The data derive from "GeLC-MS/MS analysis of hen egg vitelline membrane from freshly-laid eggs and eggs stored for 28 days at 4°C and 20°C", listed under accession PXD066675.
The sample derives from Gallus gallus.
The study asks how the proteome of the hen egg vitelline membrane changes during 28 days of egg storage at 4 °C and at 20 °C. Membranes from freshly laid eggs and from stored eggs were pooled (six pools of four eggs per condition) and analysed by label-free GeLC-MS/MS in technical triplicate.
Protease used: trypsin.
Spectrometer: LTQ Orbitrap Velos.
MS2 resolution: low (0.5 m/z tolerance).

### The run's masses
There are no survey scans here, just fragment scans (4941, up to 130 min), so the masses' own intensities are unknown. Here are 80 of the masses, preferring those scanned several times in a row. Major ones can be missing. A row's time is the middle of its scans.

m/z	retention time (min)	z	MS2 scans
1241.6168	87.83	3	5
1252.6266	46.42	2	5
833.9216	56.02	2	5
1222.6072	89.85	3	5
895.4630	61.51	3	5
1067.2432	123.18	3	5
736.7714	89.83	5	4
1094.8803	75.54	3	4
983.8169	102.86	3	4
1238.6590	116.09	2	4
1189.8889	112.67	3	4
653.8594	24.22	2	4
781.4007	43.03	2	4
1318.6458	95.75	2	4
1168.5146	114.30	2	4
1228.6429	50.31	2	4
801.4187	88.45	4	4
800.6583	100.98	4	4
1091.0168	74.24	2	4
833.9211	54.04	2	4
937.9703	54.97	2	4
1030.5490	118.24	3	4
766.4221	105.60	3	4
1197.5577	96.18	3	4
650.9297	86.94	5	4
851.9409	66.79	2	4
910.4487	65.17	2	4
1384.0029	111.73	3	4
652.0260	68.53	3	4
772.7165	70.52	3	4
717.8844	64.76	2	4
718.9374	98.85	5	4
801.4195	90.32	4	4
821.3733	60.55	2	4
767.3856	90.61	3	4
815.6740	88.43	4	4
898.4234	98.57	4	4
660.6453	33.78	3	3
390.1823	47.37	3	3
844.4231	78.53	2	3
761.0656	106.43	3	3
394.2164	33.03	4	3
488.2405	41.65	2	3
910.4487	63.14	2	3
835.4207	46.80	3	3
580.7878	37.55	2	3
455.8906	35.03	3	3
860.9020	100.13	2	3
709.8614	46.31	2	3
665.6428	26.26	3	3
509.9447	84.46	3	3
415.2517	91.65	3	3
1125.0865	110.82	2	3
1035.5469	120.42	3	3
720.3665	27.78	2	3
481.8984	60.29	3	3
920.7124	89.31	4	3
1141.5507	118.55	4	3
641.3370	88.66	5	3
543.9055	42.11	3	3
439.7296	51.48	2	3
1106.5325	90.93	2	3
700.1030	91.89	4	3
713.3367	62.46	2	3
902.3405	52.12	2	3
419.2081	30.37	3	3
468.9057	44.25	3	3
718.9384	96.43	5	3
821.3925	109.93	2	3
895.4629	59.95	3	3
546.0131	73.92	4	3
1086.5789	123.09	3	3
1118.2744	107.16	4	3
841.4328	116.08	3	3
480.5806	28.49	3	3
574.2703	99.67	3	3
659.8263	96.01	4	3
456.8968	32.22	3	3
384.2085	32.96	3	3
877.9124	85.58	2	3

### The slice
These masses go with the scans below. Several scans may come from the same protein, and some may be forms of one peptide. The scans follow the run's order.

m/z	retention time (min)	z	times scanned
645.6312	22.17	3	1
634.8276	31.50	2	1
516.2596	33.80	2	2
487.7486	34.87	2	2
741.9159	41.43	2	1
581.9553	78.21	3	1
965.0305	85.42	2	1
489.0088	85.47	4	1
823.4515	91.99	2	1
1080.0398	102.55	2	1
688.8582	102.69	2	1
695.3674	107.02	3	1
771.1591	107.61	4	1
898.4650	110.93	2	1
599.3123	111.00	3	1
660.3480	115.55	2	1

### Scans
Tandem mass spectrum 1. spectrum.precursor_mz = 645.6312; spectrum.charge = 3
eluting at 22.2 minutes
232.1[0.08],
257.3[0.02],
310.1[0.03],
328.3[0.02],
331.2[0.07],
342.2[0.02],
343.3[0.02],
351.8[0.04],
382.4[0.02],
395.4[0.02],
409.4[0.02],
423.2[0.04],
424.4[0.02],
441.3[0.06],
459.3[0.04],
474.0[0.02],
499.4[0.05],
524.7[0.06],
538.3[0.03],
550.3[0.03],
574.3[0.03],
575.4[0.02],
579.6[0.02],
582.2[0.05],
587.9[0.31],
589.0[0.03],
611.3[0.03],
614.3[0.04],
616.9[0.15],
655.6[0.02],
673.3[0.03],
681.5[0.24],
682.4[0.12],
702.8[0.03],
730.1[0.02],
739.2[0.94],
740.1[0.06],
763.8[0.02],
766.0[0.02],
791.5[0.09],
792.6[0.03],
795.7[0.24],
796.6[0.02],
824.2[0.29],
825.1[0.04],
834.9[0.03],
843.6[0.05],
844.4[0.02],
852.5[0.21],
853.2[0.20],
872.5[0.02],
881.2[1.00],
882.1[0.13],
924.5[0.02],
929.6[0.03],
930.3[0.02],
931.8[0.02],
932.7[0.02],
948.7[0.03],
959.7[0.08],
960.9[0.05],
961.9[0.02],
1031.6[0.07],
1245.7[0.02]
Call: SSGGGLDVSQTEDRQADGR
Estimated probability: 99%
Protein: Ig-like domain-containing protein (A0A8V0XEJ5)
Marked peaks:
232.1[0.08] [y(2) or b(3)],
257.3[0.02] [?],
310.1[0.03] [?],
328.3[0.02] [?],
331.2[0.07] [?],
342.2[0.02] [?],
343.3[0.02] [?],
351.8[0.04] [y(6)++],
382.4[0.02] [?],
395.4[0.02] [?],
409.4[0.02] [y(7)++],
423.2[0.04] [?],
424.4[0.02] [?],
441.3[0.06] [b(6)-H2O],
459.3[0.04] [b(6)],
474.0[0.02] [?],
499.4[0.05] [?],
524.7[0.06] [?],
538.3[0.03] [?],
550.3[0.03] [?],
574.3[0.03] [b(7)],
575.4[0.02] [?],
579.6[0.02] [?],
582.2[0.05] [?],
587.9[0.31] [y(17)+++],
589.0[0.03] [?],
611.3[0.03] [?],
614.3[0.04] [?],
616.9[0.15] [y(18)+++],
655.6[0.02] [?],
673.3[0.03] [b(8)],
681.5[0.24] [y(12)++],
682.4[0.12] [?],
702.8[0.03] [?],
730.1[0.02] [?],
739.2[0.94] [y(13)++],
740.1[0.06] [?],
763.8[0.02] [?],
766.0[0.02] [?],
791.5[0.09] [?],
792.6[0.03] [?],
795.7[0.24] [y(14)++],
796.6[0.02] [?],
824.2[0.29] [y(15)++],
825.1[0.04] [?],
834.9[0.03] [?],
843.6[0.05] [?],
844.4[0.02] [?],
852.5[0.21] [y(16)++ or b(17)++],
853.2[0.20] [?],
872.5[0.02] [?],
881.2[1.00] [y(17)++ or b(18)++],
882.1[0.13] [?],
924.5[0.02] [?],
929.6[0.03] [?],
930.3[0.02] [?],
931.8[0.02] [?],
932.7[0.02] [?],
948.7[0.03] [?],
959.7[0.08] [?],
960.9[0.05] [?],
961.9[0.02] [?],
1031.6[0.07] [?],
1245.7[0.02] [?]

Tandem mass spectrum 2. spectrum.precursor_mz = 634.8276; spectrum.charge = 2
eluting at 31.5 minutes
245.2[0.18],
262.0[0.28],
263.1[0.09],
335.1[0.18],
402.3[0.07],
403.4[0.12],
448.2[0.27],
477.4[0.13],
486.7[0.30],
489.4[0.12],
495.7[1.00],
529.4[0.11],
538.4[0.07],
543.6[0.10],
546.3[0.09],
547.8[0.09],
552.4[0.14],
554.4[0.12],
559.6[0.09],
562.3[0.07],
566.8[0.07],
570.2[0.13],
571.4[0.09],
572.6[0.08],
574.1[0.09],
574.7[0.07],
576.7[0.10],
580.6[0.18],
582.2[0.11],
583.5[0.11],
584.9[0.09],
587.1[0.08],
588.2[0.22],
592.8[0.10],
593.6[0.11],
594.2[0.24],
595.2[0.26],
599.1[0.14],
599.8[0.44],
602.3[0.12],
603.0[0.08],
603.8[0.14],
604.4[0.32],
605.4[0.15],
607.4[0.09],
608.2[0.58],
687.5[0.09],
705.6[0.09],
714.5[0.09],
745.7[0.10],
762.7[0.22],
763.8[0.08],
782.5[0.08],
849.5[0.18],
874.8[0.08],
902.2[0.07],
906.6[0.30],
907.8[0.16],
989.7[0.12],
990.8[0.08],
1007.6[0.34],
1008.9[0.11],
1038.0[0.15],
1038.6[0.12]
Call: FNTGSGTGVITSK
Estimated probability: 99%
Protein: Agrin (AGRN, P31696)
Marked peaks:
245.2[0.18] [b(2)-NH3],
262.0[0.28] [b(2)],
263.1[0.09] [?],
335.1[0.18] [y(3) or a(3)],
402.3[0.07] [b(4)-H2O],
403.4[0.12] [?],
448.2[0.27] [y(4)],
477.4[0.13] [?],
486.7[0.30] [?],
489.4[0.12] [b(5)-H2O],
495.7[1.00] [?],
529.4[0.11] [y(5)-H2O],
538.4[0.07] [?],
543.6[0.10] [?],
546.3[0.09] [b(6)-H2O],
547.8[0.09] [?],
552.4[0.14] [?],
554.4[0.12] [?],
559.6[0.09] [?],
562.3[0.07] [?],
566.8[0.07] [?],
570.2[0.13] [?],
571.4[0.09] [?],
572.6[0.08] [?],
574.1[0.09] [?],
574.7[0.07] [?],
576.7[0.10] [?],
580.6[0.18] [?],
582.2[0.11] [?],
583.5[0.11] [?],
584.9[0.09] [?],
587.1[0.08] [?],
588.2[0.22] [?],
592.8[0.10] [?],
593.6[0.11] [?],
594.2[0.24] [?],
595.2[0.26] [?],
599.1[0.14] [?],
599.8[0.44] [?],
602.3[0.12] [?],
603.0[0.08] [?],
603.8[0.14] [?],
604.4[0.32] [y(6)],
605.4[0.15] [y(6) isotope],
607.4[0.09] [?],
608.2[0.58] [?],
687.5[0.09] [y(7)-H2O],
705.6[0.09] [y(7)],
714.5[0.09] [?],
745.7[0.10] [?],
762.7[0.22] [y(8)],
763.8[0.08] [y(8) isotope],
782.5[0.08] [?],
849.5[0.18] [y(9)],
874.8[0.08] [?],
902.2[0.07] [?],
906.6[0.30] [y(10)],
907.8[0.16] [?],
989.7[0.12] [?],
990.8[0.08] [?],
1007.6[0.34] [y(11)],
1008.9[0.11] [?],
1038.0[0.15] [?],
1038.6[0.12] [?]

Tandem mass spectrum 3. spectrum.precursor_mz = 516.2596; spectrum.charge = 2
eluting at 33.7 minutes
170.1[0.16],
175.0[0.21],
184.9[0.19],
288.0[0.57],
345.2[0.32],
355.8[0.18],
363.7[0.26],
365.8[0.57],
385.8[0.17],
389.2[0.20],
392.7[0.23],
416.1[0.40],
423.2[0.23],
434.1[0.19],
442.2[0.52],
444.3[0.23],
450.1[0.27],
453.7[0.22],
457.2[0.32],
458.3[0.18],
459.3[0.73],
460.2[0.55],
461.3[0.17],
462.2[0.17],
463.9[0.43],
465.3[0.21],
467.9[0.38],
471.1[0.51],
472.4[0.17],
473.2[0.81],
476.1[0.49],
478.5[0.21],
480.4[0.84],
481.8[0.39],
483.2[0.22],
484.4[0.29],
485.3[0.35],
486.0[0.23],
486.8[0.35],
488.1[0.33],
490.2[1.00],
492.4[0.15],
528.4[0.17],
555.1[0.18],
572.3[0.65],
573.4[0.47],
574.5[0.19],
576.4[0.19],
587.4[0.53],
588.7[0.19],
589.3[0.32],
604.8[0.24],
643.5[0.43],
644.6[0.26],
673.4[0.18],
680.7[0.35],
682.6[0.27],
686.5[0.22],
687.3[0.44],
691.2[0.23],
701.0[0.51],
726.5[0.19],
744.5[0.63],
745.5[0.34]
Call: [+57.0215]-DDTALNGIR
Estimated probability: 40%
Close rivals: DD[+57.0215]TALNGIR [15%]; D[+57.0215]DTALNGIR [15%]
Protein: Vitelline membrane outer layer protein 1 (VMO1, P41366), if the peptide is right
Marked peaks (best match):
170.1[0.16] [?],
175.0[0.21] [y(1)],
184.9[0.19] [?],
288.0[0.57] [b(2) or y(2)],
345.2[0.32] [y(3)],
355.8[0.18] [?],
363.7[0.26] [?],
365.8[0.57] [?],
385.8[0.17] [?],
389.2[0.20] [b(3)],
392.7[0.23] [?],
416.1[0.40] [?],
423.2[0.23] [?],
434.1[0.19] [?],
442.2[0.52] [?],
444.3[0.23] [?],
450.1[0.27] [?],
453.7[0.22] [?],
457.2[0.32] [?],
458.3[0.18] [?],
459.3[0.73] [y(4)],
460.2[0.55] [?],
461.3[0.17] [?],
462.2[0.17] [?],
463.9[0.43] [?],
465.3[0.21] [?],
467.9[0.38] [?],
471.1[0.51] [?],
472.4[0.17] [?],
473.2[0.81] [?],
476.1[0.49] [?],
478.5[0.21] [?],
480.4[0.84] [?],
481.8[0.39] [?],
483.2[0.22] [?],
484.4[0.29] [?],
485.3[0.35] [?],
486.0[0.23] [?],
486.8[0.35] [?],
488.1[0.33] [?],
490.2[1.00] [?],
492.4[0.15] [?],
528.4[0.17] [?],
555.1[0.18] [?],
572.3[0.65] [y(5)],
573.4[0.47] [?],
574.5[0.19] [?],
576.4[0.19] [?],
587.4[0.53] [?],
588.7[0.19] [?],
589.3[0.32] [?],
604.8[0.24] [?],
643.5[0.43] [y(6)],
644.6[0.26] [?],
673.4[0.18] [?],
680.7[0.35] [?],
682.6[0.27] [?],
686.5[0.22] [?],
687.3[0.44] [b(6)],
691.2[0.23] [?],
701.0[0.51] [?],
726.5[0.19] [y(7)-H2O or b(7)-H2O],
744.5[0.63] [y(7)],
745.5[0.34] [y(7) isotope]

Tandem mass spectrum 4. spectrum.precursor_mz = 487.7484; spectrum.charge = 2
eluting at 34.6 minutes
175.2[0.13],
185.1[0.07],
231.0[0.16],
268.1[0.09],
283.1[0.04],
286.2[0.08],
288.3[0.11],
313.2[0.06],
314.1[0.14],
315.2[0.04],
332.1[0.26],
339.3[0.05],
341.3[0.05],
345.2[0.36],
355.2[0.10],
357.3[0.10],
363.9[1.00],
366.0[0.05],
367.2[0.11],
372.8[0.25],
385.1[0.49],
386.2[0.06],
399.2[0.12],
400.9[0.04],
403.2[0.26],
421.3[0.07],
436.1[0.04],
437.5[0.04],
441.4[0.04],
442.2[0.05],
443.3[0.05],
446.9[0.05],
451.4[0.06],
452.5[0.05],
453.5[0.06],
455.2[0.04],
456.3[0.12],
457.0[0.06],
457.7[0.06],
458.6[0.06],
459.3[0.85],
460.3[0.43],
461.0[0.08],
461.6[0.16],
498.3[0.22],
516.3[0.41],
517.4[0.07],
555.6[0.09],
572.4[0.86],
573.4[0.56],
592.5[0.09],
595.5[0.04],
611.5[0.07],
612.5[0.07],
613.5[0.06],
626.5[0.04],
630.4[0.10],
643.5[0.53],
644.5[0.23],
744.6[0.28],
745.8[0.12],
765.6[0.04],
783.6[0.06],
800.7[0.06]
Call: DDTALNGIR
Estimated probability: 99%
Protein: Vitelline membrane outer layer protein 1 (VMO1, P41366)
Marked peaks:
175.2[0.13] [y(1)],
185.1[0.07] [?],
231.0[0.16] [b(2)],
268.1[0.09] [?],
283.1[0.04] [?],
286.2[0.08] [?],
288.3[0.11] [y(2)],
313.2[0.06] [?],
314.1[0.14] [b(3)-H2O],
315.2[0.04] [?],
332.1[0.26] [b(3)],
339.3[0.05] [?],
341.3[0.05] [?],
345.2[0.36] [y(3)],
355.2[0.10] [?],
357.3[0.10] [?],
363.9[1.00] [?],
366.0[0.05] [?],
367.2[0.11] [?],
372.8[0.25] [y(7)++],
385.1[0.49] [b(4)-H2O],
386.2[0.06] [b(4)-H2O isotope],
399.2[0.12] [?],
400.9[0.04] [?],
403.2[0.26] [b(4)],
421.3[0.07] [?],
436.1[0.04] [?],
437.5[0.04] [?],
441.4[0.04] [?],
442.2[0.05] [?],
443.3[0.05] [?],
446.9[0.05] [?],
451.4[0.06] [?],
452.5[0.05] [?],
453.5[0.06] [?],
455.2[0.04] [?],
456.3[0.12] [?],
457.0[0.06] [?],
457.7[0.06] [?],
458.6[0.06] [?],
459.3[0.85] [y(4)],
460.3[0.43] [?],
461.0[0.08] [?],
461.6[0.16] [?],
498.3[0.22] [b(5)-H2O],
516.3[0.41] [b(5)],
517.4[0.07] [b(5) isotope],
555.6[0.09] [?],
572.4[0.86] [y(5)],
573.4[0.56] [?],
592.5[0.09] [?],
595.5[0.04] [?],
611.5[0.07] [?],
612.5[0.07] [?],
613.5[0.06] [?],
626.5[0.04] [?],
630.4[0.10] [b(6)],
643.5[0.53] [y(6)],
644.5[0.23] [y(6) isotope],
744.6[0.28] [y(7)],
745.8[0.12] [y(7) isotope],
765.6[0.04] [?],
783.6[0.06] [?],
800.7[0.06] [?]

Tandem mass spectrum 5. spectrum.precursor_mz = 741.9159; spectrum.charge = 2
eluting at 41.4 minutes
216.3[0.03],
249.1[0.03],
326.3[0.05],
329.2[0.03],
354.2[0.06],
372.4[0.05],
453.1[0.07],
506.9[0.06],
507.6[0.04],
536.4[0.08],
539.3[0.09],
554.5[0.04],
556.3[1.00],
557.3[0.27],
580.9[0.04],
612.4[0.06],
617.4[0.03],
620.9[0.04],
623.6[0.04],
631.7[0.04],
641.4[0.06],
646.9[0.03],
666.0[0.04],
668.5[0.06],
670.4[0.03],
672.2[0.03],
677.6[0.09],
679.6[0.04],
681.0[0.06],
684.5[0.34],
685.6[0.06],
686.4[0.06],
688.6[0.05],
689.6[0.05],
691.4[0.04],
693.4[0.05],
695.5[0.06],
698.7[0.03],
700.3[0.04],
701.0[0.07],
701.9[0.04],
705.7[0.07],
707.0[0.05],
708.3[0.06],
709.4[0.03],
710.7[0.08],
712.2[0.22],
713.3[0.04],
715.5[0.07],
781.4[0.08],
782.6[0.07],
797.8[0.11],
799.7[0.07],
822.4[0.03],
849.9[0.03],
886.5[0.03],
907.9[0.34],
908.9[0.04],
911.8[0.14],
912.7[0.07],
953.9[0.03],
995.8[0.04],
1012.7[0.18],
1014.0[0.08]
Call: EIEVTNLKPGQVR
Estimated probability: 99%
Protein: Alpha-2-macroglobulin like 1 (A2ML1, A0A8V0ZQ48)
Marked peaks:
216.3[0.03] [?],
249.1[0.03] [?],
326.3[0.05] [?],
329.2[0.03] [?],
354.2[0.06] [?],
372.4[0.05] [b(3)],
453.1[0.07] [?],
506.9[0.06] [?],
507.6[0.04] [?],
536.4[0.08] [?],
539.3[0.09] [y(5)-NH3],
554.5[0.04] [b(5)-H2O],
556.3[1.00] [y(5)],
557.3[0.27] [y(5) isotope],
580.9[0.04] [?],
612.4[0.06] [?],
617.4[0.03] [?],
620.9[0.04] [?],
623.6[0.04] [?],
631.7[0.04] [?],
641.4[0.06] [?],
646.9[0.03] [?],
666.0[0.04] [?],
668.5[0.06] [?],
670.4[0.03] [?],
672.2[0.03] [?],
677.6[0.09] [y(12)++],
679.6[0.04] [?],
681.0[0.06] [?],
684.5[0.34] [y(6)],
685.6[0.06] [y(6) isotope],
686.4[0.06] [b(6)],
688.6[0.05] [?],
689.6[0.05] [?],
691.4[0.04] [?],
693.4[0.05] [?],
695.5[0.06] [?],
698.7[0.03] [?],
700.3[0.04] [?],
701.0[0.07] [?],
701.9[0.04] [?],
705.7[0.07] [?],
707.0[0.05] [?],
708.3[0.06] [?],
709.4[0.03] [?],
710.7[0.08] [?],
712.2[0.22] [?],
713.3[0.04] [?],
715.5[0.07] [?],
781.4[0.08] [b(7)-H2O],
782.6[0.07] [?],
797.8[0.11] [y(7)],
799.7[0.07] [?],
822.4[0.03] [?],
849.9[0.03] [?],
886.5[0.03] [?],
907.9[0.34] [?],
908.9[0.04] [?],
911.8[0.14] [y(8)],
912.7[0.07] [y(8) isotope],
953.9[0.03] [?],
995.8[0.04] [?],
1012.7[0.18] [y(9)],
1014.0[0.08] [?]

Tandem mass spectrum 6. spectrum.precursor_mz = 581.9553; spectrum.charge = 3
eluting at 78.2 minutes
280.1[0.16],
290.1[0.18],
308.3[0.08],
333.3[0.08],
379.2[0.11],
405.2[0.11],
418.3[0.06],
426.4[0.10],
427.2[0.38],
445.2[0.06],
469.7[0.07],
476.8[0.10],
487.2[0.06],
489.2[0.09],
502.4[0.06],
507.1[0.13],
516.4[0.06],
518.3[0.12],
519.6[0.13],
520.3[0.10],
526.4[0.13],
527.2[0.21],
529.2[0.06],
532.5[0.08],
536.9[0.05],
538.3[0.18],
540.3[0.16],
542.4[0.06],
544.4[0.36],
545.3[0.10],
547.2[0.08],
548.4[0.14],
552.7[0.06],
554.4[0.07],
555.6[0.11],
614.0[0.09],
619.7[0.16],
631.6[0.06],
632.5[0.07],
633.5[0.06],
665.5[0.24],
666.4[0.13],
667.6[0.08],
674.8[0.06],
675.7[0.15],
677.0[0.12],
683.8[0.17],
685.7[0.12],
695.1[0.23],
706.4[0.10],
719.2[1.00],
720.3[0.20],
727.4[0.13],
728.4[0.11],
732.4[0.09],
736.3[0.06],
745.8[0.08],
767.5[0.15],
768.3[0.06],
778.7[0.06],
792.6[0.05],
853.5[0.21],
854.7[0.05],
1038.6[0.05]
Call: C[+57.0215]FAQAKPYIFLDDR
Estimated probability: 99%
Protein: Alpha-2-macroglobulin like 1 (A2ML1, A0A8V0ZQ48)
Marked peaks:
280.1[0.16] [a(2)],
290.1[0.18] [y(2)],
308.3[0.08] [?],
333.3[0.08] [y(5)++],
379.2[0.11] [b(3)],
405.2[0.11] [y(3)],
418.3[0.06] [?],
426.4[0.10] [?],
427.2[0.38] [?],
445.2[0.06] [?],
469.7[0.07] [?],
476.8[0.10] [?],
487.2[0.06] [?],
489.2[0.09] [b(4)-H2O],
502.4[0.06] [?],
507.1[0.13] [b(4)],
516.4[0.06] [?],
518.3[0.12] [y(4)],
519.6[0.13] [?],
520.3[0.10] [?],
526.4[0.13] [?],
527.2[0.21] [?],
529.2[0.06] [?],
532.5[0.08] [?],
536.9[0.05] [?],
538.3[0.18] [?],
540.3[0.16] [b(9)++],
542.4[0.06] [?],
544.4[0.36] [?],
545.3[0.10] [?],
547.2[0.08] [?],
548.4[0.14] [?],
552.7[0.06] [?],
554.4[0.07] [?],
555.6[0.11] [?],
614.0[0.09] [b(10)++],
619.7[0.16] [y(10)++],
631.6[0.06] [?],
632.5[0.07] [?],
633.5[0.06] [?],
665.5[0.24] [y(5)],
666.4[0.13] [y(5) isotope],
667.6[0.08] [?],
674.8[0.06] [?],
675.7[0.15] [?],
677.0[0.12] [?],
683.8[0.17] [y(11)++],
685.7[0.12] [?],
695.1[0.23] [?],
706.4[0.10] [b(6)],
719.2[1.00] [y(12)++],
720.3[0.20] [?],
727.4[0.13] [?],
728.4[0.11] [?],
732.4[0.09] [?],
736.3[0.06] [?],
745.8[0.08] [?],
767.5[0.15] [?],
768.3[0.06] [?],
778.7[0.06] [?],
792.6[0.05] [y(13)++],
853.5[0.21] [?],
854.7[0.05] [?],
1038.6[0.05] [y(8)]

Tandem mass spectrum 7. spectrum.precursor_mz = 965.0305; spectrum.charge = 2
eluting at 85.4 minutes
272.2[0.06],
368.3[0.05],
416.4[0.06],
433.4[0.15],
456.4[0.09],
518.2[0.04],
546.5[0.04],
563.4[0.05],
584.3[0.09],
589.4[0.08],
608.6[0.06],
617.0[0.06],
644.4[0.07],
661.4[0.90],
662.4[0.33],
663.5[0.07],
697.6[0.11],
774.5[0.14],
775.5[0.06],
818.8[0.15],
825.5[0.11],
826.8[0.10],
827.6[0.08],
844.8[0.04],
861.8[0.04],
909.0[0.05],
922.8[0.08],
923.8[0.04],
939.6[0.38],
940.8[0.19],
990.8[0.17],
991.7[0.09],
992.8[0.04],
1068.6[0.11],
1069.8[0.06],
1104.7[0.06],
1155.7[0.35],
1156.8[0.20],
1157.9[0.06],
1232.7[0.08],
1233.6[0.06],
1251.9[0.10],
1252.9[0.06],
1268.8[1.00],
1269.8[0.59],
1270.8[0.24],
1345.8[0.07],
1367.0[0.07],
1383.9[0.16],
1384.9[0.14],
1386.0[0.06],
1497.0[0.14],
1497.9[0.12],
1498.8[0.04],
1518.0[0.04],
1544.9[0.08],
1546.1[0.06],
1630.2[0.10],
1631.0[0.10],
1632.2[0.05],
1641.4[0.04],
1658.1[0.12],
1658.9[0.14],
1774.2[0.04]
Call: LYRLDLSENQIQAIPR
Estimated probability: 99%
Protein: Slit homolog 2 protein (SLIT2, A0A8V0Y6V4)
Marked peaks:
272.2[0.06] [y(2)],
368.3[0.05] [y(3)-NH3],
416.4[0.06] [b(3)-NH3],
433.4[0.15] [b(3)],
456.4[0.09] [y(4)],
518.2[0.04] [?],
546.5[0.04] [b(4)],
563.4[0.05] [?],
584.3[0.09] [y(5)],
589.4[0.08] [?],
608.6[0.06] [?],
617.0[0.06] [b(10)++],
644.4[0.07] [b(5)-NH3],
661.4[0.90] [b(5)],
662.4[0.33] [b(5) isotope],
663.5[0.07] [?],
697.6[0.11] [y(6)],
774.5[0.14] [b(6)],
775.5[0.06] [b(6) isotope],
818.8[0.15] [?],
825.5[0.11] [y(7)],
826.8[0.10] [?],
827.6[0.08] [?],
844.8[0.04] [?],
861.8[0.04] [b(7)],
909.0[0.05] [?],
922.8[0.08] [y(8)-NH3],
923.8[0.04] [y(8)-NH3 isotope],
939.6[0.38] [y(8)],
940.8[0.19] [?],
990.8[0.17] [b(8)],
991.7[0.09] [b(8) isotope],
992.8[0.04] [?],
1068.6[0.11] [y(9)],
1069.8[0.06] [y(9) isotope],
1104.7[0.06] [b(9)],
1155.7[0.35] [y(10)],
1156.8[0.20] [y(10) isotope],
1157.9[0.06] [?],
1232.7[0.08] [b(10)],
1233.6[0.06] [b(10) isotope],
1251.9[0.10] [y(11)-NH3],
1252.9[0.06] [y(11)-NH3 isotope],
1268.8[1.00] [y(11)],
1269.8[0.59] [y(11) isotope],
1270.8[0.24] [?],
1345.8[0.07] [b(11)],
1367.0[0.07] [?],
1383.9[0.16] [y(12)],
1384.9[0.14] [y(12) isotope],
1386.0[0.06] [?],
1497.0[0.14] [y(13)],
1497.9[0.12] [y(13) isotope],
1498.8[0.04] [?],
1518.0[0.04] [?],
1544.9[0.08] [b(13)],
1546.1[0.06] [?],
1630.2[0.10] [?],
1631.0[0.10] [?],
1632.2[0.05] [?],
1641.4[0.04] [?],
1658.1[0.12] [b(14)],
1658.9[0.14] [b(14) isotope],
1774.2[0.04] [?]

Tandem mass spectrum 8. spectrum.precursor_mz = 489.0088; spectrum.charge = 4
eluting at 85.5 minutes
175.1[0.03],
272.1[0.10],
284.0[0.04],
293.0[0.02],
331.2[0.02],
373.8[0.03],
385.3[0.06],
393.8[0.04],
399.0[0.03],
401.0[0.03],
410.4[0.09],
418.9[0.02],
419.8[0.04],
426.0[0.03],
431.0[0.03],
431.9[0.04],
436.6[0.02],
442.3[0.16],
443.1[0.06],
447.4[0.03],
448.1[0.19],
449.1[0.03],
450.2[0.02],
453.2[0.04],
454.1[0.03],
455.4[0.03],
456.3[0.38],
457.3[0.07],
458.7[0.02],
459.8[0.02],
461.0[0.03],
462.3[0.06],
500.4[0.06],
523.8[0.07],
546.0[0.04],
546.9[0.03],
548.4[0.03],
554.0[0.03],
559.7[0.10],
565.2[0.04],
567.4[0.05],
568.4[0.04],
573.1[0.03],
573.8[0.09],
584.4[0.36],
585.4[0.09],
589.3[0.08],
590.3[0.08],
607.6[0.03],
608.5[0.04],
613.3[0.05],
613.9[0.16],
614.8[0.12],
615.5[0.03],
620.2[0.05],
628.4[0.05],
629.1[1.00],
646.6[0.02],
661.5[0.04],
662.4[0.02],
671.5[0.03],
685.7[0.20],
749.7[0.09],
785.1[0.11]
Relative to scan 7, this peptide measures about 23.96 Da heavier. Shared peaks include that scan's b(5), y(2), y(4) and y(5). Shifted by that mass, divided by the ion's charge: that scan's b(10)++ to 629.1.
Call: LYRLDLSENQIQAIPR, carrying an aluminium ion in place of three protons (+23.958 Da) at an undetermined site
Estimated probability: 90%
Protein: Slit homolog 2 protein (SLIT2, A0A8V0Y6V4)
Marked peaks:
175.1[0.03] [y(1)],
272.1[0.10] [y(2)],
284.0[0.04] [?],
293.0[0.02] [?],
331.2[0.02] [?],
373.8[0.03] [?],
385.3[0.06] [y(3)],
393.8[0.04] [?],
399.0[0.03] [?],
401.0[0.03] [?],
410.4[0.09] [?],
418.9[0.02] [?],
419.8[0.04] [?],
426.0[0.03] [?],
431.0[0.03] [?],
431.9[0.04] [?],
436.6[0.02] [?],
442.3[0.16] [?],
443.1[0.06] [?],
447.4[0.03] [?],
448.1[0.19] [?],
449.1[0.03] [?],
450.2[0.02] [?],
453.2[0.04] [?],
454.1[0.03] [?],
455.4[0.03] [?],
456.3[0.38] [y(4)],
457.3[0.07] [y(4) isotope],
458.7[0.02] [?],
459.8[0.02] [?],
461.0[0.03] [?],
462.3[0.06] [?],
500.4[0.06] [?],
523.8[0.07] [?],
546.0[0.04] [?],
546.9[0.03] [?],
548.4[0.03] [?],
554.0[0.03] [?],
559.7[0.10] [y(14)+++],
565.2[0.04] [?],
567.4[0.05] [?],
568.4[0.04] [?],
573.1[0.03] [?],
573.8[0.09] [?],
584.4[0.36] [y(5)],
585.4[0.09] [y(5) isotope],
589.3[0.08] [?],
590.3[0.08] [y(10)++],
607.6[0.03] [?],
608.5[0.04] [?],
613.3[0.05] [?],
613.9[0.16] [?],
614.8[0.12] [?],
615.5[0.03] [?],
620.2[0.05] [?],
628.4[0.05] [?],
629.1[1.00] [b(10)++],
646.6[0.02] [?],
661.5[0.04] [b(5)],
662.4[0.02] [b(5) isotope],
671.5[0.03] [?],
685.7[0.20] [b(11)++],
749.7[0.09] [b(12)++],
785.1[0.11] [b(13)++]

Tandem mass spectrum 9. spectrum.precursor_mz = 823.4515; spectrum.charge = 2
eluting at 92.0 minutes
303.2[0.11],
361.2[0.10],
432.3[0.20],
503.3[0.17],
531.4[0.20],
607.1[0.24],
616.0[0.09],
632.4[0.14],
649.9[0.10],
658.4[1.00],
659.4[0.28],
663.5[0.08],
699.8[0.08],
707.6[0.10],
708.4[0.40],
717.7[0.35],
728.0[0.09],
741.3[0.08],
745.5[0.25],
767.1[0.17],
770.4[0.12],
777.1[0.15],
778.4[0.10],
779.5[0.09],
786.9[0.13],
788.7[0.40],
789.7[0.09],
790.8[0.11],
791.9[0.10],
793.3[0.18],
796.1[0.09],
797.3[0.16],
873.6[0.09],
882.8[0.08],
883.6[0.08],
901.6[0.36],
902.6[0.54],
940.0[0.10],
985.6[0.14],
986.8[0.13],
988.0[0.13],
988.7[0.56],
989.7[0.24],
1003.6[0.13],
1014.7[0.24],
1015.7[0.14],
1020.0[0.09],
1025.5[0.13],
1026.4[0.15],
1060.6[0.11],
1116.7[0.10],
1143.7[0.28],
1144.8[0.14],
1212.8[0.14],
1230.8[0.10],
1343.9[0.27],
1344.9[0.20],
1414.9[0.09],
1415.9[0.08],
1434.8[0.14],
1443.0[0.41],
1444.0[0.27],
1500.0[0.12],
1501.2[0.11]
Call: LRC[+57.0215]LDGSVIESLVGK
Estimated probability: 99%
Protein: Vitelline membrane outer layer protein 1 (VMO1, P41366)
Marked peaks:
303.2[0.11] [y(3)],
361.2[0.10] [?],
432.3[0.20] [?],
503.3[0.17] [y(5)],
531.4[0.20] [?],
607.1[0.24] [?],
616.0[0.09] [b(11)++],
632.4[0.14] [y(6)],
649.9[0.10] [?],
658.4[1.00] [b(5)],
659.4[0.28] [b(5) isotope],
663.5[0.08] [?],
699.8[0.08] [?],
707.6[0.10] [?],
708.4[0.40] [?],
717.7[0.35] [?],
728.0[0.09] [?],
741.3[0.08] [b(14)-H2O++],
745.5[0.25] [y(7)],
767.1[0.17] [y(14)++],
770.4[0.12] [?],
777.1[0.15] [?],
778.4[0.10] [?],
779.5[0.09] [?],
786.9[0.13] [?],
788.7[0.40] [?],
789.7[0.09] [?],
790.8[0.11] [?],
791.9[0.10] [?],
793.3[0.18] [?],
796.1[0.09] [?],
797.3[0.16] [?],
873.6[0.09] [a(8)],
882.8[0.08] [?],
883.6[0.08] [b(8)-H2O],
901.6[0.36] [b(8)],
902.6[0.54] [?],
940.0[0.10] [?],
985.6[0.14] [?],
986.8[0.13] [?],
988.0[0.13] [?],
988.7[0.56] [y(10)],
989.7[0.24] [y(10) isotope],
1003.6[0.13] [?],
1014.7[0.24] [b(9)],
1015.7[0.14] [b(9) isotope],
1020.0[0.09] [?],
1025.5[0.13] [?],
1026.4[0.15] [?],
1060.6[0.11] [?],
1116.7[0.10] [?],
1143.7[0.28] [b(10)],
1144.8[0.14] [b(10) isotope],
1212.8[0.14] [b(11)-H2O],
1230.8[0.10] [b(11)],
1343.9[0.27] [b(12)],
1344.9[0.20] [b(12) isotope],
1414.9[0.09] [a(13)],
1415.9[0.08] [?],
1434.8[0.14] [?],
1443.0[0.41] [b(13)],
1444.0[0.27] [b(13) isotope],
1500.0[0.12] [b(14)],
1501.2[0.11] [b(14) isotope]

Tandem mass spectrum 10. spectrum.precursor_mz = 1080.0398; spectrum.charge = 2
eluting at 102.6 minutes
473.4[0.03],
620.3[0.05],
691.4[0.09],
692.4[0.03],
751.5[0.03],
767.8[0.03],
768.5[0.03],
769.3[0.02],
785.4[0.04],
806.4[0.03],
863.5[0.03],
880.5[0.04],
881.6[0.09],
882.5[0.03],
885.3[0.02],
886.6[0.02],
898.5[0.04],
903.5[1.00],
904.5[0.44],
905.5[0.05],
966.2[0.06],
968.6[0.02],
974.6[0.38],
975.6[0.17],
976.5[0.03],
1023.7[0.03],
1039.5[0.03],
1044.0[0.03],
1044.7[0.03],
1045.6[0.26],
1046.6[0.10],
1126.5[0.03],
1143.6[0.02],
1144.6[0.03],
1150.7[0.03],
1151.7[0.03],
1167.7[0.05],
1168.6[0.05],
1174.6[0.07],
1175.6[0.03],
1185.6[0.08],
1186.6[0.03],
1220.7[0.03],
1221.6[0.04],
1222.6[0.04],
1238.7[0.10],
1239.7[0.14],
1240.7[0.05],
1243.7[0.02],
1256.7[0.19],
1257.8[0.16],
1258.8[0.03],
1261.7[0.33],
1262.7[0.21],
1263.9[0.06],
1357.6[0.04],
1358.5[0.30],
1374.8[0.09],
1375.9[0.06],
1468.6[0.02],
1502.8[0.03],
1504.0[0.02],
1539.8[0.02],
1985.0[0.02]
Call: IDLSNNQISEAAPDAFQGLR
Estimated probability: 99%
Protein: Slit homolog 2 protein (SLIT2, A0A8V0Y6V4)
Marked peaks:
473.4[0.03] [y(4)],
620.3[0.05] [y(5)],
691.4[0.09] [y(6)],
692.4[0.03] [y(6) isotope],
751.5[0.03] [?],
767.8[0.03] [?],
768.5[0.03] [b(7)-NH3],
769.3[0.02] [?],
785.4[0.04] [b(7)],
806.4[0.03] [y(7)],
863.5[0.03] [?],
880.5[0.04] [b(8)-H2O],
881.6[0.09] [b(8)-NH3],
882.5[0.03] [b(8)-NH3 isotope],
885.3[0.02] [?],
886.6[0.02] [?],
898.5[0.04] [b(8)],
903.5[1.00] [y(8)],
904.5[0.44] [y(8) isotope],
905.5[0.05] [?],
966.2[0.06] [y(18)++],
968.6[0.02] [b(9)-NH3],
974.6[0.38] [y(9)],
975.6[0.17] [y(9) isotope],
976.5[0.03] [?],
1023.7[0.03] [y(19)++],
1039.5[0.03] [?],
1044.0[0.03] [?],
1044.7[0.03] [?],
1045.6[0.26] [y(10)],
1046.6[0.10] [y(10) isotope],
1126.5[0.03] [?],
1143.6[0.02] [?],
1144.6[0.03] [?],
1150.7[0.03] [?],
1151.7[0.03] [?],
1167.7[0.05] [b(11)-H2O],
1168.6[0.05] [b(11)-NH3],
1174.6[0.07] [y(11)],
1175.6[0.03] [y(11) isotope],
1185.6[0.08] [b(11)],
1186.6[0.03] [b(11) isotope],
1220.7[0.03] [?],
1221.6[0.04] [?],
1222.6[0.04] [?],
1238.7[0.10] [b(12)-H2O],
1239.7[0.14] [b(12)-NH3],
1240.7[0.05] [b(12)-NH3 isotope],
1243.7[0.02] [y(12)-H2O],
1256.7[0.19] [b(12)],
1257.8[0.16] [b(12) isotope],
1258.8[0.03] [?],
1261.7[0.33] [y(12)],
1262.7[0.21] [y(12) isotope],
1263.9[0.06] [?],
1357.6[0.04] [y(13)-NH3],
1358.5[0.30] [?],
1374.8[0.09] [y(13)],
1375.9[0.06] [y(13) isotope],
1468.6[0.02] [?],
1502.8[0.03] [y(14)],
1504.0[0.02] [?],
1539.8[0.02] [b(15)],
1985.0[0.02] [b(19)]

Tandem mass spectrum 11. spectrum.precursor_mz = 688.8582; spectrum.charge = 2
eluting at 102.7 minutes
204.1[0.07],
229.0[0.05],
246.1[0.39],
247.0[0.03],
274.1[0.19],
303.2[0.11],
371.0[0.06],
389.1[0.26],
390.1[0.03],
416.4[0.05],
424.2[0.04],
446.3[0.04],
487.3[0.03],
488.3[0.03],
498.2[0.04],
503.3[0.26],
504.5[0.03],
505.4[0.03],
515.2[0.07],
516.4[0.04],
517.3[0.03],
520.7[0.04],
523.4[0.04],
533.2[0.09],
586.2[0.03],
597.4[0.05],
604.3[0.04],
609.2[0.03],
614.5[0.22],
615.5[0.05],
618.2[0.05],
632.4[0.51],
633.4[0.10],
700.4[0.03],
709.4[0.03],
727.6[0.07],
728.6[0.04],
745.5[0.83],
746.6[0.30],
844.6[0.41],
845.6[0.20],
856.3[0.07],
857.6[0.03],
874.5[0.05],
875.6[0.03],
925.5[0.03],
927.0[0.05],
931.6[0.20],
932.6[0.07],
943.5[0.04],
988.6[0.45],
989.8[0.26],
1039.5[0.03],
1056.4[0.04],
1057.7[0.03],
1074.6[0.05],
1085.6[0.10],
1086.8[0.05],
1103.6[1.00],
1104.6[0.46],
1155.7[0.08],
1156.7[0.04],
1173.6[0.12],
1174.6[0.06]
Against scan 9, the neutral mass is about 269.19 Da lighter. Recurring here: scan 9's y(3), y(5), y(6), y(7) and y(10). Moved by the same mass: scan 9's b(5) to 389.1 (b(3) here), b(10) to 874.5 (b(8) here), b(12) to 1074.6 (b(10) here), b(13) to 1173.6 (b(11) here).
Call: C[+57.0215]LDGSVIESLVGK
Estimated probability: 99%
Protein: Vitelline membrane outer layer protein 1 (VMO1, P41366)
Marked peaks:
204.1[0.07] [y(2)],
229.0[0.05] [?],
246.1[0.39] [a(2)],
247.0[0.03] [?],
274.1[0.19] [b(2)],
303.2[0.11] [y(3)],
371.0[0.06] [?],
389.1[0.26] [b(3)],
390.1[0.03] [b(3) isotope],
416.4[0.05] [y(4)],
424.2[0.04] [?],
446.3[0.04] [b(4)],
487.3[0.03] [?],
488.3[0.03] [?],
498.2[0.04] [?],
503.3[0.26] [y(5)],
504.5[0.03] [?],
505.4[0.03] [?],
515.2[0.07] [b(5)-H2O],
516.4[0.04] [?],
517.3[0.03] [?],
520.7[0.04] [?],
523.4[0.04] [?],
533.2[0.09] [b(5)],
586.2[0.03] [?],
597.4[0.05] [?],
604.3[0.04] [a(6)],
609.2[0.03] [?],
614.5[0.22] [?],
615.5[0.05] [?],
618.2[0.05] [?],
632.4[0.51] [y(6)],
633.4[0.10] [y(6) isotope],
700.4[0.03] [?],
709.4[0.03] [?],
727.6[0.07] [?],
728.6[0.04] [?],
745.5[0.83] [y(7)],
746.6[0.30] [y(7) isotope],
844.6[0.41] [y(8)],
845.6[0.20] [y(8) isotope],
856.3[0.07] [b(8)-H2O],
857.6[0.03] [?],
874.5[0.05] [b(8)],
875.6[0.03] [b(8) isotope],
925.5[0.03] [?],
927.0[0.05] [?],
931.6[0.20] [y(9)],
932.6[0.07] [y(9) isotope],
943.5[0.04] [b(9)-H2O],
988.6[0.45] [y(10)],
989.8[0.26] [y(10) isotope],
1039.5[0.03] [?],
1056.4[0.04] [b(10)-H2O],
1057.7[0.03] [?],
1074.6[0.05] [b(10)],
1085.6[0.10] [y(11)-H2O],
1086.8[0.05] [y(11)-H2O isotope],
1103.6[1.00] [y(11)],
1104.6[0.46] [y(11) isotope],
1155.7[0.08] [?],
1156.7[0.04] [?],
1173.6[0.12] [b(11)],
1174.6[0.06] [b(11) isotope]

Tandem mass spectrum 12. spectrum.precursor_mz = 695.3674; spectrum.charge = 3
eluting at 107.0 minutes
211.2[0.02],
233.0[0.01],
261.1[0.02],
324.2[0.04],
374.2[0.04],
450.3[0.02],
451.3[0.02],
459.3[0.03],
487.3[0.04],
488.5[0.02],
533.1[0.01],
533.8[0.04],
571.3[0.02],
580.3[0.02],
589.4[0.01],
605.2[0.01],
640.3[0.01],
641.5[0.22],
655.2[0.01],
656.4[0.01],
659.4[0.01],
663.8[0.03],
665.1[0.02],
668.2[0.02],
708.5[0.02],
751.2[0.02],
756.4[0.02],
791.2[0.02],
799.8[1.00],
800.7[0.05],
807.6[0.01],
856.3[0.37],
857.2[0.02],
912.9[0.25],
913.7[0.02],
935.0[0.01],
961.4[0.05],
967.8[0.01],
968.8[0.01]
Call: YPILPEYLQC[+57.0215]VKELYR
Estimated probability: 99%
Protein: Ovalbumin (SERPINB14, P01012)
Marked peaks:
211.2[0.02] [?],
233.0[0.01] [?],
261.1[0.02] [?],
324.2[0.04] [?],
374.2[0.04] [b(3)],
450.3[0.02] [?],
451.3[0.02] [?],
459.3[0.03] [a(4)],
487.3[0.04] [b(4)],
488.5[0.02] [?],
533.1[0.01] [?],
533.8[0.04] [?],
571.3[0.02] [y(13)+++],
580.3[0.02] [?],
589.4[0.01] [?],
605.2[0.01] [?],
640.3[0.01] [?],
641.5[0.22] [y(15)+++],
655.2[0.01] [?],
656.4[0.01] [?],
659.4[0.01] [?],
663.8[0.03] [?],
665.1[0.02] [?],
668.2[0.02] [?],
708.5[0.02] [y(5)],
751.2[0.02] [?],
756.4[0.02] [?],
791.2[0.02] [?],
799.8[1.00] [y(12)++],
800.7[0.05] [?],
807.6[0.01] [?],
856.3[0.37] [y(13)++],
857.2[0.02] [?],
912.9[0.25] [y(14)++],
913.7[0.02] [?],
935.0[0.01] [?],
961.4[0.05] [?],
967.8[0.01] [?],
968.8[0.01] [?]

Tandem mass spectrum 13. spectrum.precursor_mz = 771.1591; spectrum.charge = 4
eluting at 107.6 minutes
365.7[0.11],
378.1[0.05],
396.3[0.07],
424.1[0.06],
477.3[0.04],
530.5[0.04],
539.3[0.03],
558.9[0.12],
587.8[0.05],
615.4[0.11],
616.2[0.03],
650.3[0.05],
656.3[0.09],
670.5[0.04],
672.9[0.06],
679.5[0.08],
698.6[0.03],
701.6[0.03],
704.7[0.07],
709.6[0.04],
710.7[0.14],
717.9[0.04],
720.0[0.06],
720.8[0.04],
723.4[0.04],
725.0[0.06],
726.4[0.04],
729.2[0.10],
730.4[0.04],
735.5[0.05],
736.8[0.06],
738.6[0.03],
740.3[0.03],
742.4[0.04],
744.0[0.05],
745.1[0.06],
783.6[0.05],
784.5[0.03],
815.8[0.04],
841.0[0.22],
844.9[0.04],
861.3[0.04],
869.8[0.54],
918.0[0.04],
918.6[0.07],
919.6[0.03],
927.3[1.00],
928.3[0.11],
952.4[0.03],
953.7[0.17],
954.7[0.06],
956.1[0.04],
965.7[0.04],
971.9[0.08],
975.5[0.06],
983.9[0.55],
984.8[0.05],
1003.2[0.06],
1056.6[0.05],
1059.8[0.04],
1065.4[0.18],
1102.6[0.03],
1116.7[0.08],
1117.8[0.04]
Call: GIPKDVTELYLDGNQFTLVPKELSNYK
Estimated probability: 90%
Protein: Slit homolog 2 protein (SLIT2, A0A8V0Y6V4)
Marked peaks:
365.7[0.11] [?],
378.1[0.05] [?],
396.3[0.07] [b(4)],
424.1[0.06] [y(3)],
477.3[0.04] [?],
530.5[0.04] [?],
539.3[0.03] [?],
558.9[0.12] [b(10)++],
587.8[0.05] [?],
615.4[0.11] [b(11)++],
616.2[0.03] [?],
650.3[0.05] [?],
656.3[0.09] [y(17)+++],
670.5[0.04] [?],
672.9[0.06] [?],
679.5[0.08] [?],
698.6[0.03] [?],
701.6[0.03] [?],
704.7[0.07] [?],
709.6[0.04] [?],
710.7[0.14] [y(18)+++],
717.9[0.04] [?],
720.0[0.06] [?],
720.8[0.04] [?],
723.4[0.04] [?],
725.0[0.06] [?],
726.4[0.04] [?],
729.2[0.10] [?],
730.4[0.04] [?],
735.5[0.05] [?],
736.8[0.06] [?],
738.6[0.03] [?],
740.3[0.03] [?],
742.4[0.04] [?],
744.0[0.05] [?],
745.1[0.06] [?],
783.6[0.05] [?],
784.5[0.03] [?],
815.8[0.04] [?],
841.0[0.22] [y(14)++],
844.9[0.04] [?],
861.3[0.04] [?],
869.8[0.54] [y(15)++],
918.0[0.04] [?],
918.6[0.07] [?],
919.6[0.03] [?],
927.3[1.00] [y(16)++],
928.3[0.11] [?],
952.4[0.03] [?],
953.7[0.17] [b(9)],
954.7[0.06] [b(9) isotope],
956.1[0.04] [?],
965.7[0.04] [?],
971.9[0.08] [?],
975.5[0.06] [?],
983.9[0.55] [y(17)++],
984.8[0.05] [?],
1003.2[0.06] [?],
1056.6[0.05] [?],
1059.8[0.04] [?],
1065.4[0.18] [y(18)++],
1102.6[0.03] [?],
1116.7[0.08] [b(10)],
1117.8[0.04] [b(10) isotope]

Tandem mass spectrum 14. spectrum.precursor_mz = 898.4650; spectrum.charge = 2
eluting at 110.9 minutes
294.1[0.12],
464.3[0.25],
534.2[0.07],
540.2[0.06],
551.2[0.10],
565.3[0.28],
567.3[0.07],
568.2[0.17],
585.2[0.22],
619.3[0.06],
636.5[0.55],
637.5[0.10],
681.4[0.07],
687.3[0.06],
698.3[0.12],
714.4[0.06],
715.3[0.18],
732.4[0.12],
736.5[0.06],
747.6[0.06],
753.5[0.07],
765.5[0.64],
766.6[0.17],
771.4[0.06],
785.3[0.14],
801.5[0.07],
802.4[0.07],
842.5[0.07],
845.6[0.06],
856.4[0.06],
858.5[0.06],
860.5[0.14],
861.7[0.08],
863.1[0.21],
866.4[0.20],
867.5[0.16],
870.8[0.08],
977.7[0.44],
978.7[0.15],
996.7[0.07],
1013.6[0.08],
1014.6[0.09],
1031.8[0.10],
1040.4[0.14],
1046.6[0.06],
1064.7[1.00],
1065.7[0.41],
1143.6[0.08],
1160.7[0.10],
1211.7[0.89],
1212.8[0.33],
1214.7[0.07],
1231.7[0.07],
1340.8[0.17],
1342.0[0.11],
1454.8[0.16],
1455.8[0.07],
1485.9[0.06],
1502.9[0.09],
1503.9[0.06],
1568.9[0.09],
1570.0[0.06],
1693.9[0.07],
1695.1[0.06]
Call: LNNNEFSVLEATGIFK
Estimated probability: 99%
Protein: Slit homolog 2 protein (SLIT2, A0A8V0Y6V4)
Marked peaks:
294.1[0.12] [y(2)],
464.3[0.25] [y(4)],
534.2[0.07] [?],
540.2[0.06] [?],
551.2[0.10] [?],
565.3[0.28] [y(5)],
567.3[0.07] [b(5)-H2O],
568.2[0.17] [b(5)-NH3],
585.2[0.22] [b(5)],
619.3[0.06] [?],
636.5[0.55] [y(6)],
637.5[0.10] [y(6) isotope],
681.4[0.07] [?],
687.3[0.06] [?],
698.3[0.12] [?],
714.4[0.06] [b(6)-H2O],
715.3[0.18] [b(6)-NH3],
732.4[0.12] [b(6)],
736.5[0.06] [?],
747.6[0.06] [y(7)-H2O],
753.5[0.07] [?],
765.5[0.64] [y(7)],
766.6[0.17] [y(7) isotope],
771.4[0.06] [?],
785.3[0.14] [y(14)++],
801.5[0.07] [b(7)-H2O],
802.4[0.07] [?],
842.5[0.07] [?],
845.6[0.06] [?],
856.4[0.06] [?],
858.5[0.06] [?],
860.5[0.14] [?],
861.7[0.08] [?],
863.1[0.21] [?],
866.4[0.20] [?],
867.5[0.16] [?],
870.8[0.08] [?],
977.7[0.44] [y(9)],
978.7[0.15] [y(9) isotope],
996.7[0.07] [?],
1013.6[0.08] [b(9)-H2O],
1014.6[0.09] [b(9)-NH3],
1031.8[0.10] [?],
1040.4[0.14] [?],
1046.6[0.06] [y(10)-H2O],
1064.7[1.00] [y(10)],
1065.7[0.41] [y(10) isotope],
1143.6[0.08] [b(10)-NH3],
1160.7[0.10] [b(10)],
1211.7[0.89] [y(11)],
1212.8[0.33] [y(11) isotope],
1214.7[0.07] [b(11)-NH3],
1231.7[0.07] [b(11)],
1340.8[0.17] [y(12)],
1342.0[0.11] [?],
1454.8[0.16] [y(13)],
1455.8[0.07] [y(13) isotope],
1485.9[0.06] [b(14)-NH3],
1502.9[0.09] [b(14)],
1503.9[0.06] [b(14) isotope],
1568.9[0.09] [y(14)],
1570.0[0.06] [y(14) isotope],
1693.9[0.07] [?],
1695.1[0.06] [?]

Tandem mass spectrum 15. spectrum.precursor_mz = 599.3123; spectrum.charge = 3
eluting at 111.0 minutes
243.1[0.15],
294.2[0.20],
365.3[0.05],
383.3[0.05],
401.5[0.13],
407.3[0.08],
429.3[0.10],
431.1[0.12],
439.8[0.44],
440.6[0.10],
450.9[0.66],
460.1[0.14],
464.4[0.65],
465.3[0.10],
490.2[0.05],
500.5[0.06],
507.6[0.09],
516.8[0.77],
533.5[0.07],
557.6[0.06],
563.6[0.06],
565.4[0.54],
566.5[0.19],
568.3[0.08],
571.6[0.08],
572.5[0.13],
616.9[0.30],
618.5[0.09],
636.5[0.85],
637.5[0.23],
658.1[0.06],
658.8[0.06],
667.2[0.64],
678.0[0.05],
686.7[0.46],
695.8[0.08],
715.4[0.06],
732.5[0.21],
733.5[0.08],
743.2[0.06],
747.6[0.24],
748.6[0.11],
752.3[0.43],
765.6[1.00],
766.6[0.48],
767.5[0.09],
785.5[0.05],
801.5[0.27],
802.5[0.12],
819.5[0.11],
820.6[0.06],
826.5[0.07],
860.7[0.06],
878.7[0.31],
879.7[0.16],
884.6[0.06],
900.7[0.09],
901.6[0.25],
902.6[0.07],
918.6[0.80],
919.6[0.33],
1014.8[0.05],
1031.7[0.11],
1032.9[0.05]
Same neutral mass as scan 14, in a different charge state and at about the same time. Shared peaks include that scan's b(6), y(2), y(4), y(5), y(6) and y(7).
Call: LNNNEFSVLEATGIFK
Estimated probability: 99%
Protein: Slit homolog 2 protein (SLIT2, A0A8V0Y6V4)
Marked peaks:
243.1[0.15] [?],
294.2[0.20] [y(2)],
365.3[0.05] [?],
383.3[0.05] [y(7)++],
401.5[0.13] [?],
407.3[0.08] [y(3)],
429.3[0.10] [?],
431.1[0.12] [y(8)-H2O++],
439.8[0.44] [y(8)++],
440.6[0.10] [?],
450.9[0.66] [b(8)-H2O++],
460.1[0.14] [b(8)++],
464.4[0.65] [y(4)],
465.3[0.10] [y(4) isotope],
490.2[0.05] [?],
500.5[0.06] [?],
507.6[0.09] [b(9)-H2O++],
516.8[0.77] [?],
533.5[0.07] [?],
557.6[0.06] [?],
563.6[0.06] [?],
565.4[0.54] [y(5)],
566.5[0.19] [y(5) isotope],
568.3[0.08] [b(5)-NH3],
571.6[0.08] [?],
572.5[0.13] [?],
616.9[0.30] [?],
618.5[0.09] [y(6)-H2O],
636.5[0.85] [y(6)],
637.5[0.23] [y(6) isotope],
658.1[0.06] [b(12)-H2O++],
658.8[0.06] [?],
667.2[0.64] [b(12)++],
678.0[0.05] [?],
686.7[0.46] [b(13)-H2O++],
695.8[0.08] [b(13)++],
715.4[0.06] [b(6)-NH3],
732.5[0.21] [b(6)],
733.5[0.08] [b(6) isotope],
743.2[0.06] [b(14)-H2O++],
747.6[0.24] [y(7)-H2O],
748.6[0.11] [y(7)-H2O isotope],
752.3[0.43] [b(14)++],
765.6[1.00] [y(7)],
766.6[0.48] [y(7) isotope],
767.5[0.09] [?],
785.5[0.05] [?],
801.5[0.27] [b(7)-H2O],
802.5[0.12] [b(7)-H2O isotope],
819.5[0.11] [b(7)],
820.6[0.06] [b(7) isotope],
826.5[0.07] [?],
860.7[0.06] [y(8)-H2O],
878.7[0.31] [y(8)],
879.7[0.16] [y(8) isotope],
884.6[0.06] [?],
900.7[0.09] [?],
901.6[0.25] [?],
902.6[0.07] [?],
918.6[0.80] [b(8)],
919.6[0.33] [b(8) isotope],
1014.8[0.05] [?],
1031.7[0.11] [b(9)],
1032.9[0.05] [?]

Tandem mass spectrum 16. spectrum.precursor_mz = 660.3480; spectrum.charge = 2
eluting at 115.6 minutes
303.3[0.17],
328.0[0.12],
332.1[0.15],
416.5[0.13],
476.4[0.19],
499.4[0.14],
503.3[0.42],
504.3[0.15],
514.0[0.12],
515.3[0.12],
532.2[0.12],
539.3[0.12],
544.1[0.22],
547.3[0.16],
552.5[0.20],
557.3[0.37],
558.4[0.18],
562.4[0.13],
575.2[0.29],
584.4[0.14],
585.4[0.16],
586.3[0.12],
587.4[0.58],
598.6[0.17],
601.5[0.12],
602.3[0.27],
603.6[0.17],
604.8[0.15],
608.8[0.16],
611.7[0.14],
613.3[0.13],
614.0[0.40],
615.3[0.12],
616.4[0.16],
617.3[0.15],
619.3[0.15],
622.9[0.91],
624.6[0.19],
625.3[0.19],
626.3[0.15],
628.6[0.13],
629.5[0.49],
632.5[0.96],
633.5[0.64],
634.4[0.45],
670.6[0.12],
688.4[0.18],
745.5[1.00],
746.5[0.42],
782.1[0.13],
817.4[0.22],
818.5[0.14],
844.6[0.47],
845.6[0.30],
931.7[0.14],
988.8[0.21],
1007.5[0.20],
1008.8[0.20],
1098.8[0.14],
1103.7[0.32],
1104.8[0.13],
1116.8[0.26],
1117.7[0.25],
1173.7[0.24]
Relative to scan 11, this peptide measures about 57.02 Da lighter. Recurring here: scan 11's y(4), y(5), y(6), y(7), y(8), y(9), y(10) and y(11). Shifted by that mass: that scan's b(3) to 332.1, b(5) to 476.4, b(8) to 817.4, b(11) to 1116.8.
Call: CLDGSVIESLVGK
Estimated probability: 99%
Protein: Vitelline membrane outer layer protein 1 (VMO1, P41366)
Marked peaks:
303.3[0.17] [y(3)],
328.0[0.12] [?],
332.1[0.15] [b(3)],
416.5[0.13] [y(4)],
476.4[0.19] [b(5)],
499.4[0.14] [?],
503.3[0.42] [y(5)],
504.3[0.15] [y(5) isotope],
514.0[0.12] [?],
515.3[0.12] [?],
532.2[0.12] [?],
539.3[0.12] [?],
544.1[0.22] [?],
547.3[0.16] [?],
552.5[0.20] [y(11)++],
557.3[0.37] [b(6)-H2O],
558.4[0.18] [b(6)-H2O isotope],
562.4[0.13] [?],
575.2[0.29] [b(6)],
584.4[0.14] [?],
585.4[0.16] [?],
586.3[0.12] [?],
587.4[0.58] [?],
598.6[0.17] [?],
601.5[0.12] [?],
602.3[0.27] [?],
603.6[0.17] [?],
604.8[0.15] [?],
608.8[0.16] [?],
611.7[0.14] [?],
613.3[0.13] [?],
614.0[0.40] [?],
615.3[0.12] [?],
616.4[0.16] [?],
617.3[0.15] [?],
619.3[0.15] [?],
622.9[0.91] [?],
624.6[0.19] [?],
625.3[0.19] [?],
626.3[0.15] [?],
628.6[0.13] [?],
629.5[0.49] [?],
632.5[0.96] [y(6)],
633.5[0.64] [?],
634.4[0.45] [?],
670.6[0.12] [?],
688.4[0.18] [b(7)],
745.5[1.00] [y(7)],
746.5[0.42] [y(7) isotope],
782.1[0.13] [?],
817.4[0.22] [b(8)],
818.5[0.14] [b(8) isotope],
844.6[0.47] [y(8)],
845.6[0.30] [y(8) isotope],
931.7[0.14] [y(9)],
988.8[0.21] [y(10)],
1007.5[0.20] [?],
1008.8[0.20] [?],
1098.8[0.14] [?],
1103.7[0.32] [y(11)],
1104.8[0.13] [y(11) isotope],
1116.8[0.26] [b(11)],
1117.7[0.25] [?],
1173.7[0.24] [b(12)]

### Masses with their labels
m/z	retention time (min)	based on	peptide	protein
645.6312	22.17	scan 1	SSGGGLDVSQTEDRQADGR	Ig-like domain-containing protein (A0A8V0XEJ5)
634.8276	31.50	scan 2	FNTGSGTGVITSK	AGRN
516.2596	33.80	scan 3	[+57.0215]-DDTALNGIR (only a guess)	VMO1, if the peptide is right
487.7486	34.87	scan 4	DDTALNGIR	VMO1
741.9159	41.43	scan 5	EIEVTNLKPGQVR	A2ML1
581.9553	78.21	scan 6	C[+57.0215]FAQAKPYIFLDDR	A2ML1
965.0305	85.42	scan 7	LYRLDLSENQIQAIPR	SLIT2
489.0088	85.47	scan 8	LYRLDLSENQIQAIPR and an aluminium ion in place of three protons (+23.958 Da), position not fixed by the fragments	SLIT2
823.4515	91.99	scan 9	LRC[+57.0215]LDGSVIESLVGK	VMO1
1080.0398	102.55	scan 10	IDLSNNQISEAAPDAFQGLR	SLIT2
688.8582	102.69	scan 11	C[+57.0215]LDGSVIESLVGK	VMO1
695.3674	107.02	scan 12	YPILPEYLQC[+57.0215]VKELYR	SERPINB14
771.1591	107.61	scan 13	GIPKDVTELYLDGNQFTLVPKELSNYK	SLIT2
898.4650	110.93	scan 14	LNNNEFSVLEATGIFK	SLIT2
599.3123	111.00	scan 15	LNNNEFSVLEATGIFK	SLIT2
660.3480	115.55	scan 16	CLDGSVIESLVGK	VMO1

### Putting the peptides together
- Scans 4, 9, 11 and 16: 3 peptides of Vitelline membrane outer layer protein 1 (VMO1, P41366). These scans cover residues 66-89 of its 183 residues. Scan 3 may belong here too.
- Scans 5 and 6: 2 peptides of Alpha-2-macroglobulin like 1 (A2ML1, A0A8V0ZQ48). These scans cover residues 619-632 and 996-1008 of its 1028 residues.
- Scans 7, 8, 10, 13, 14 and 15: 4 peptides of Slit homolog 2 protein (SLIT2, A0A8V0Y6V4). These scans cover residues 128-143, 332-351, 535-550 and 746-772 of its 1533 residues.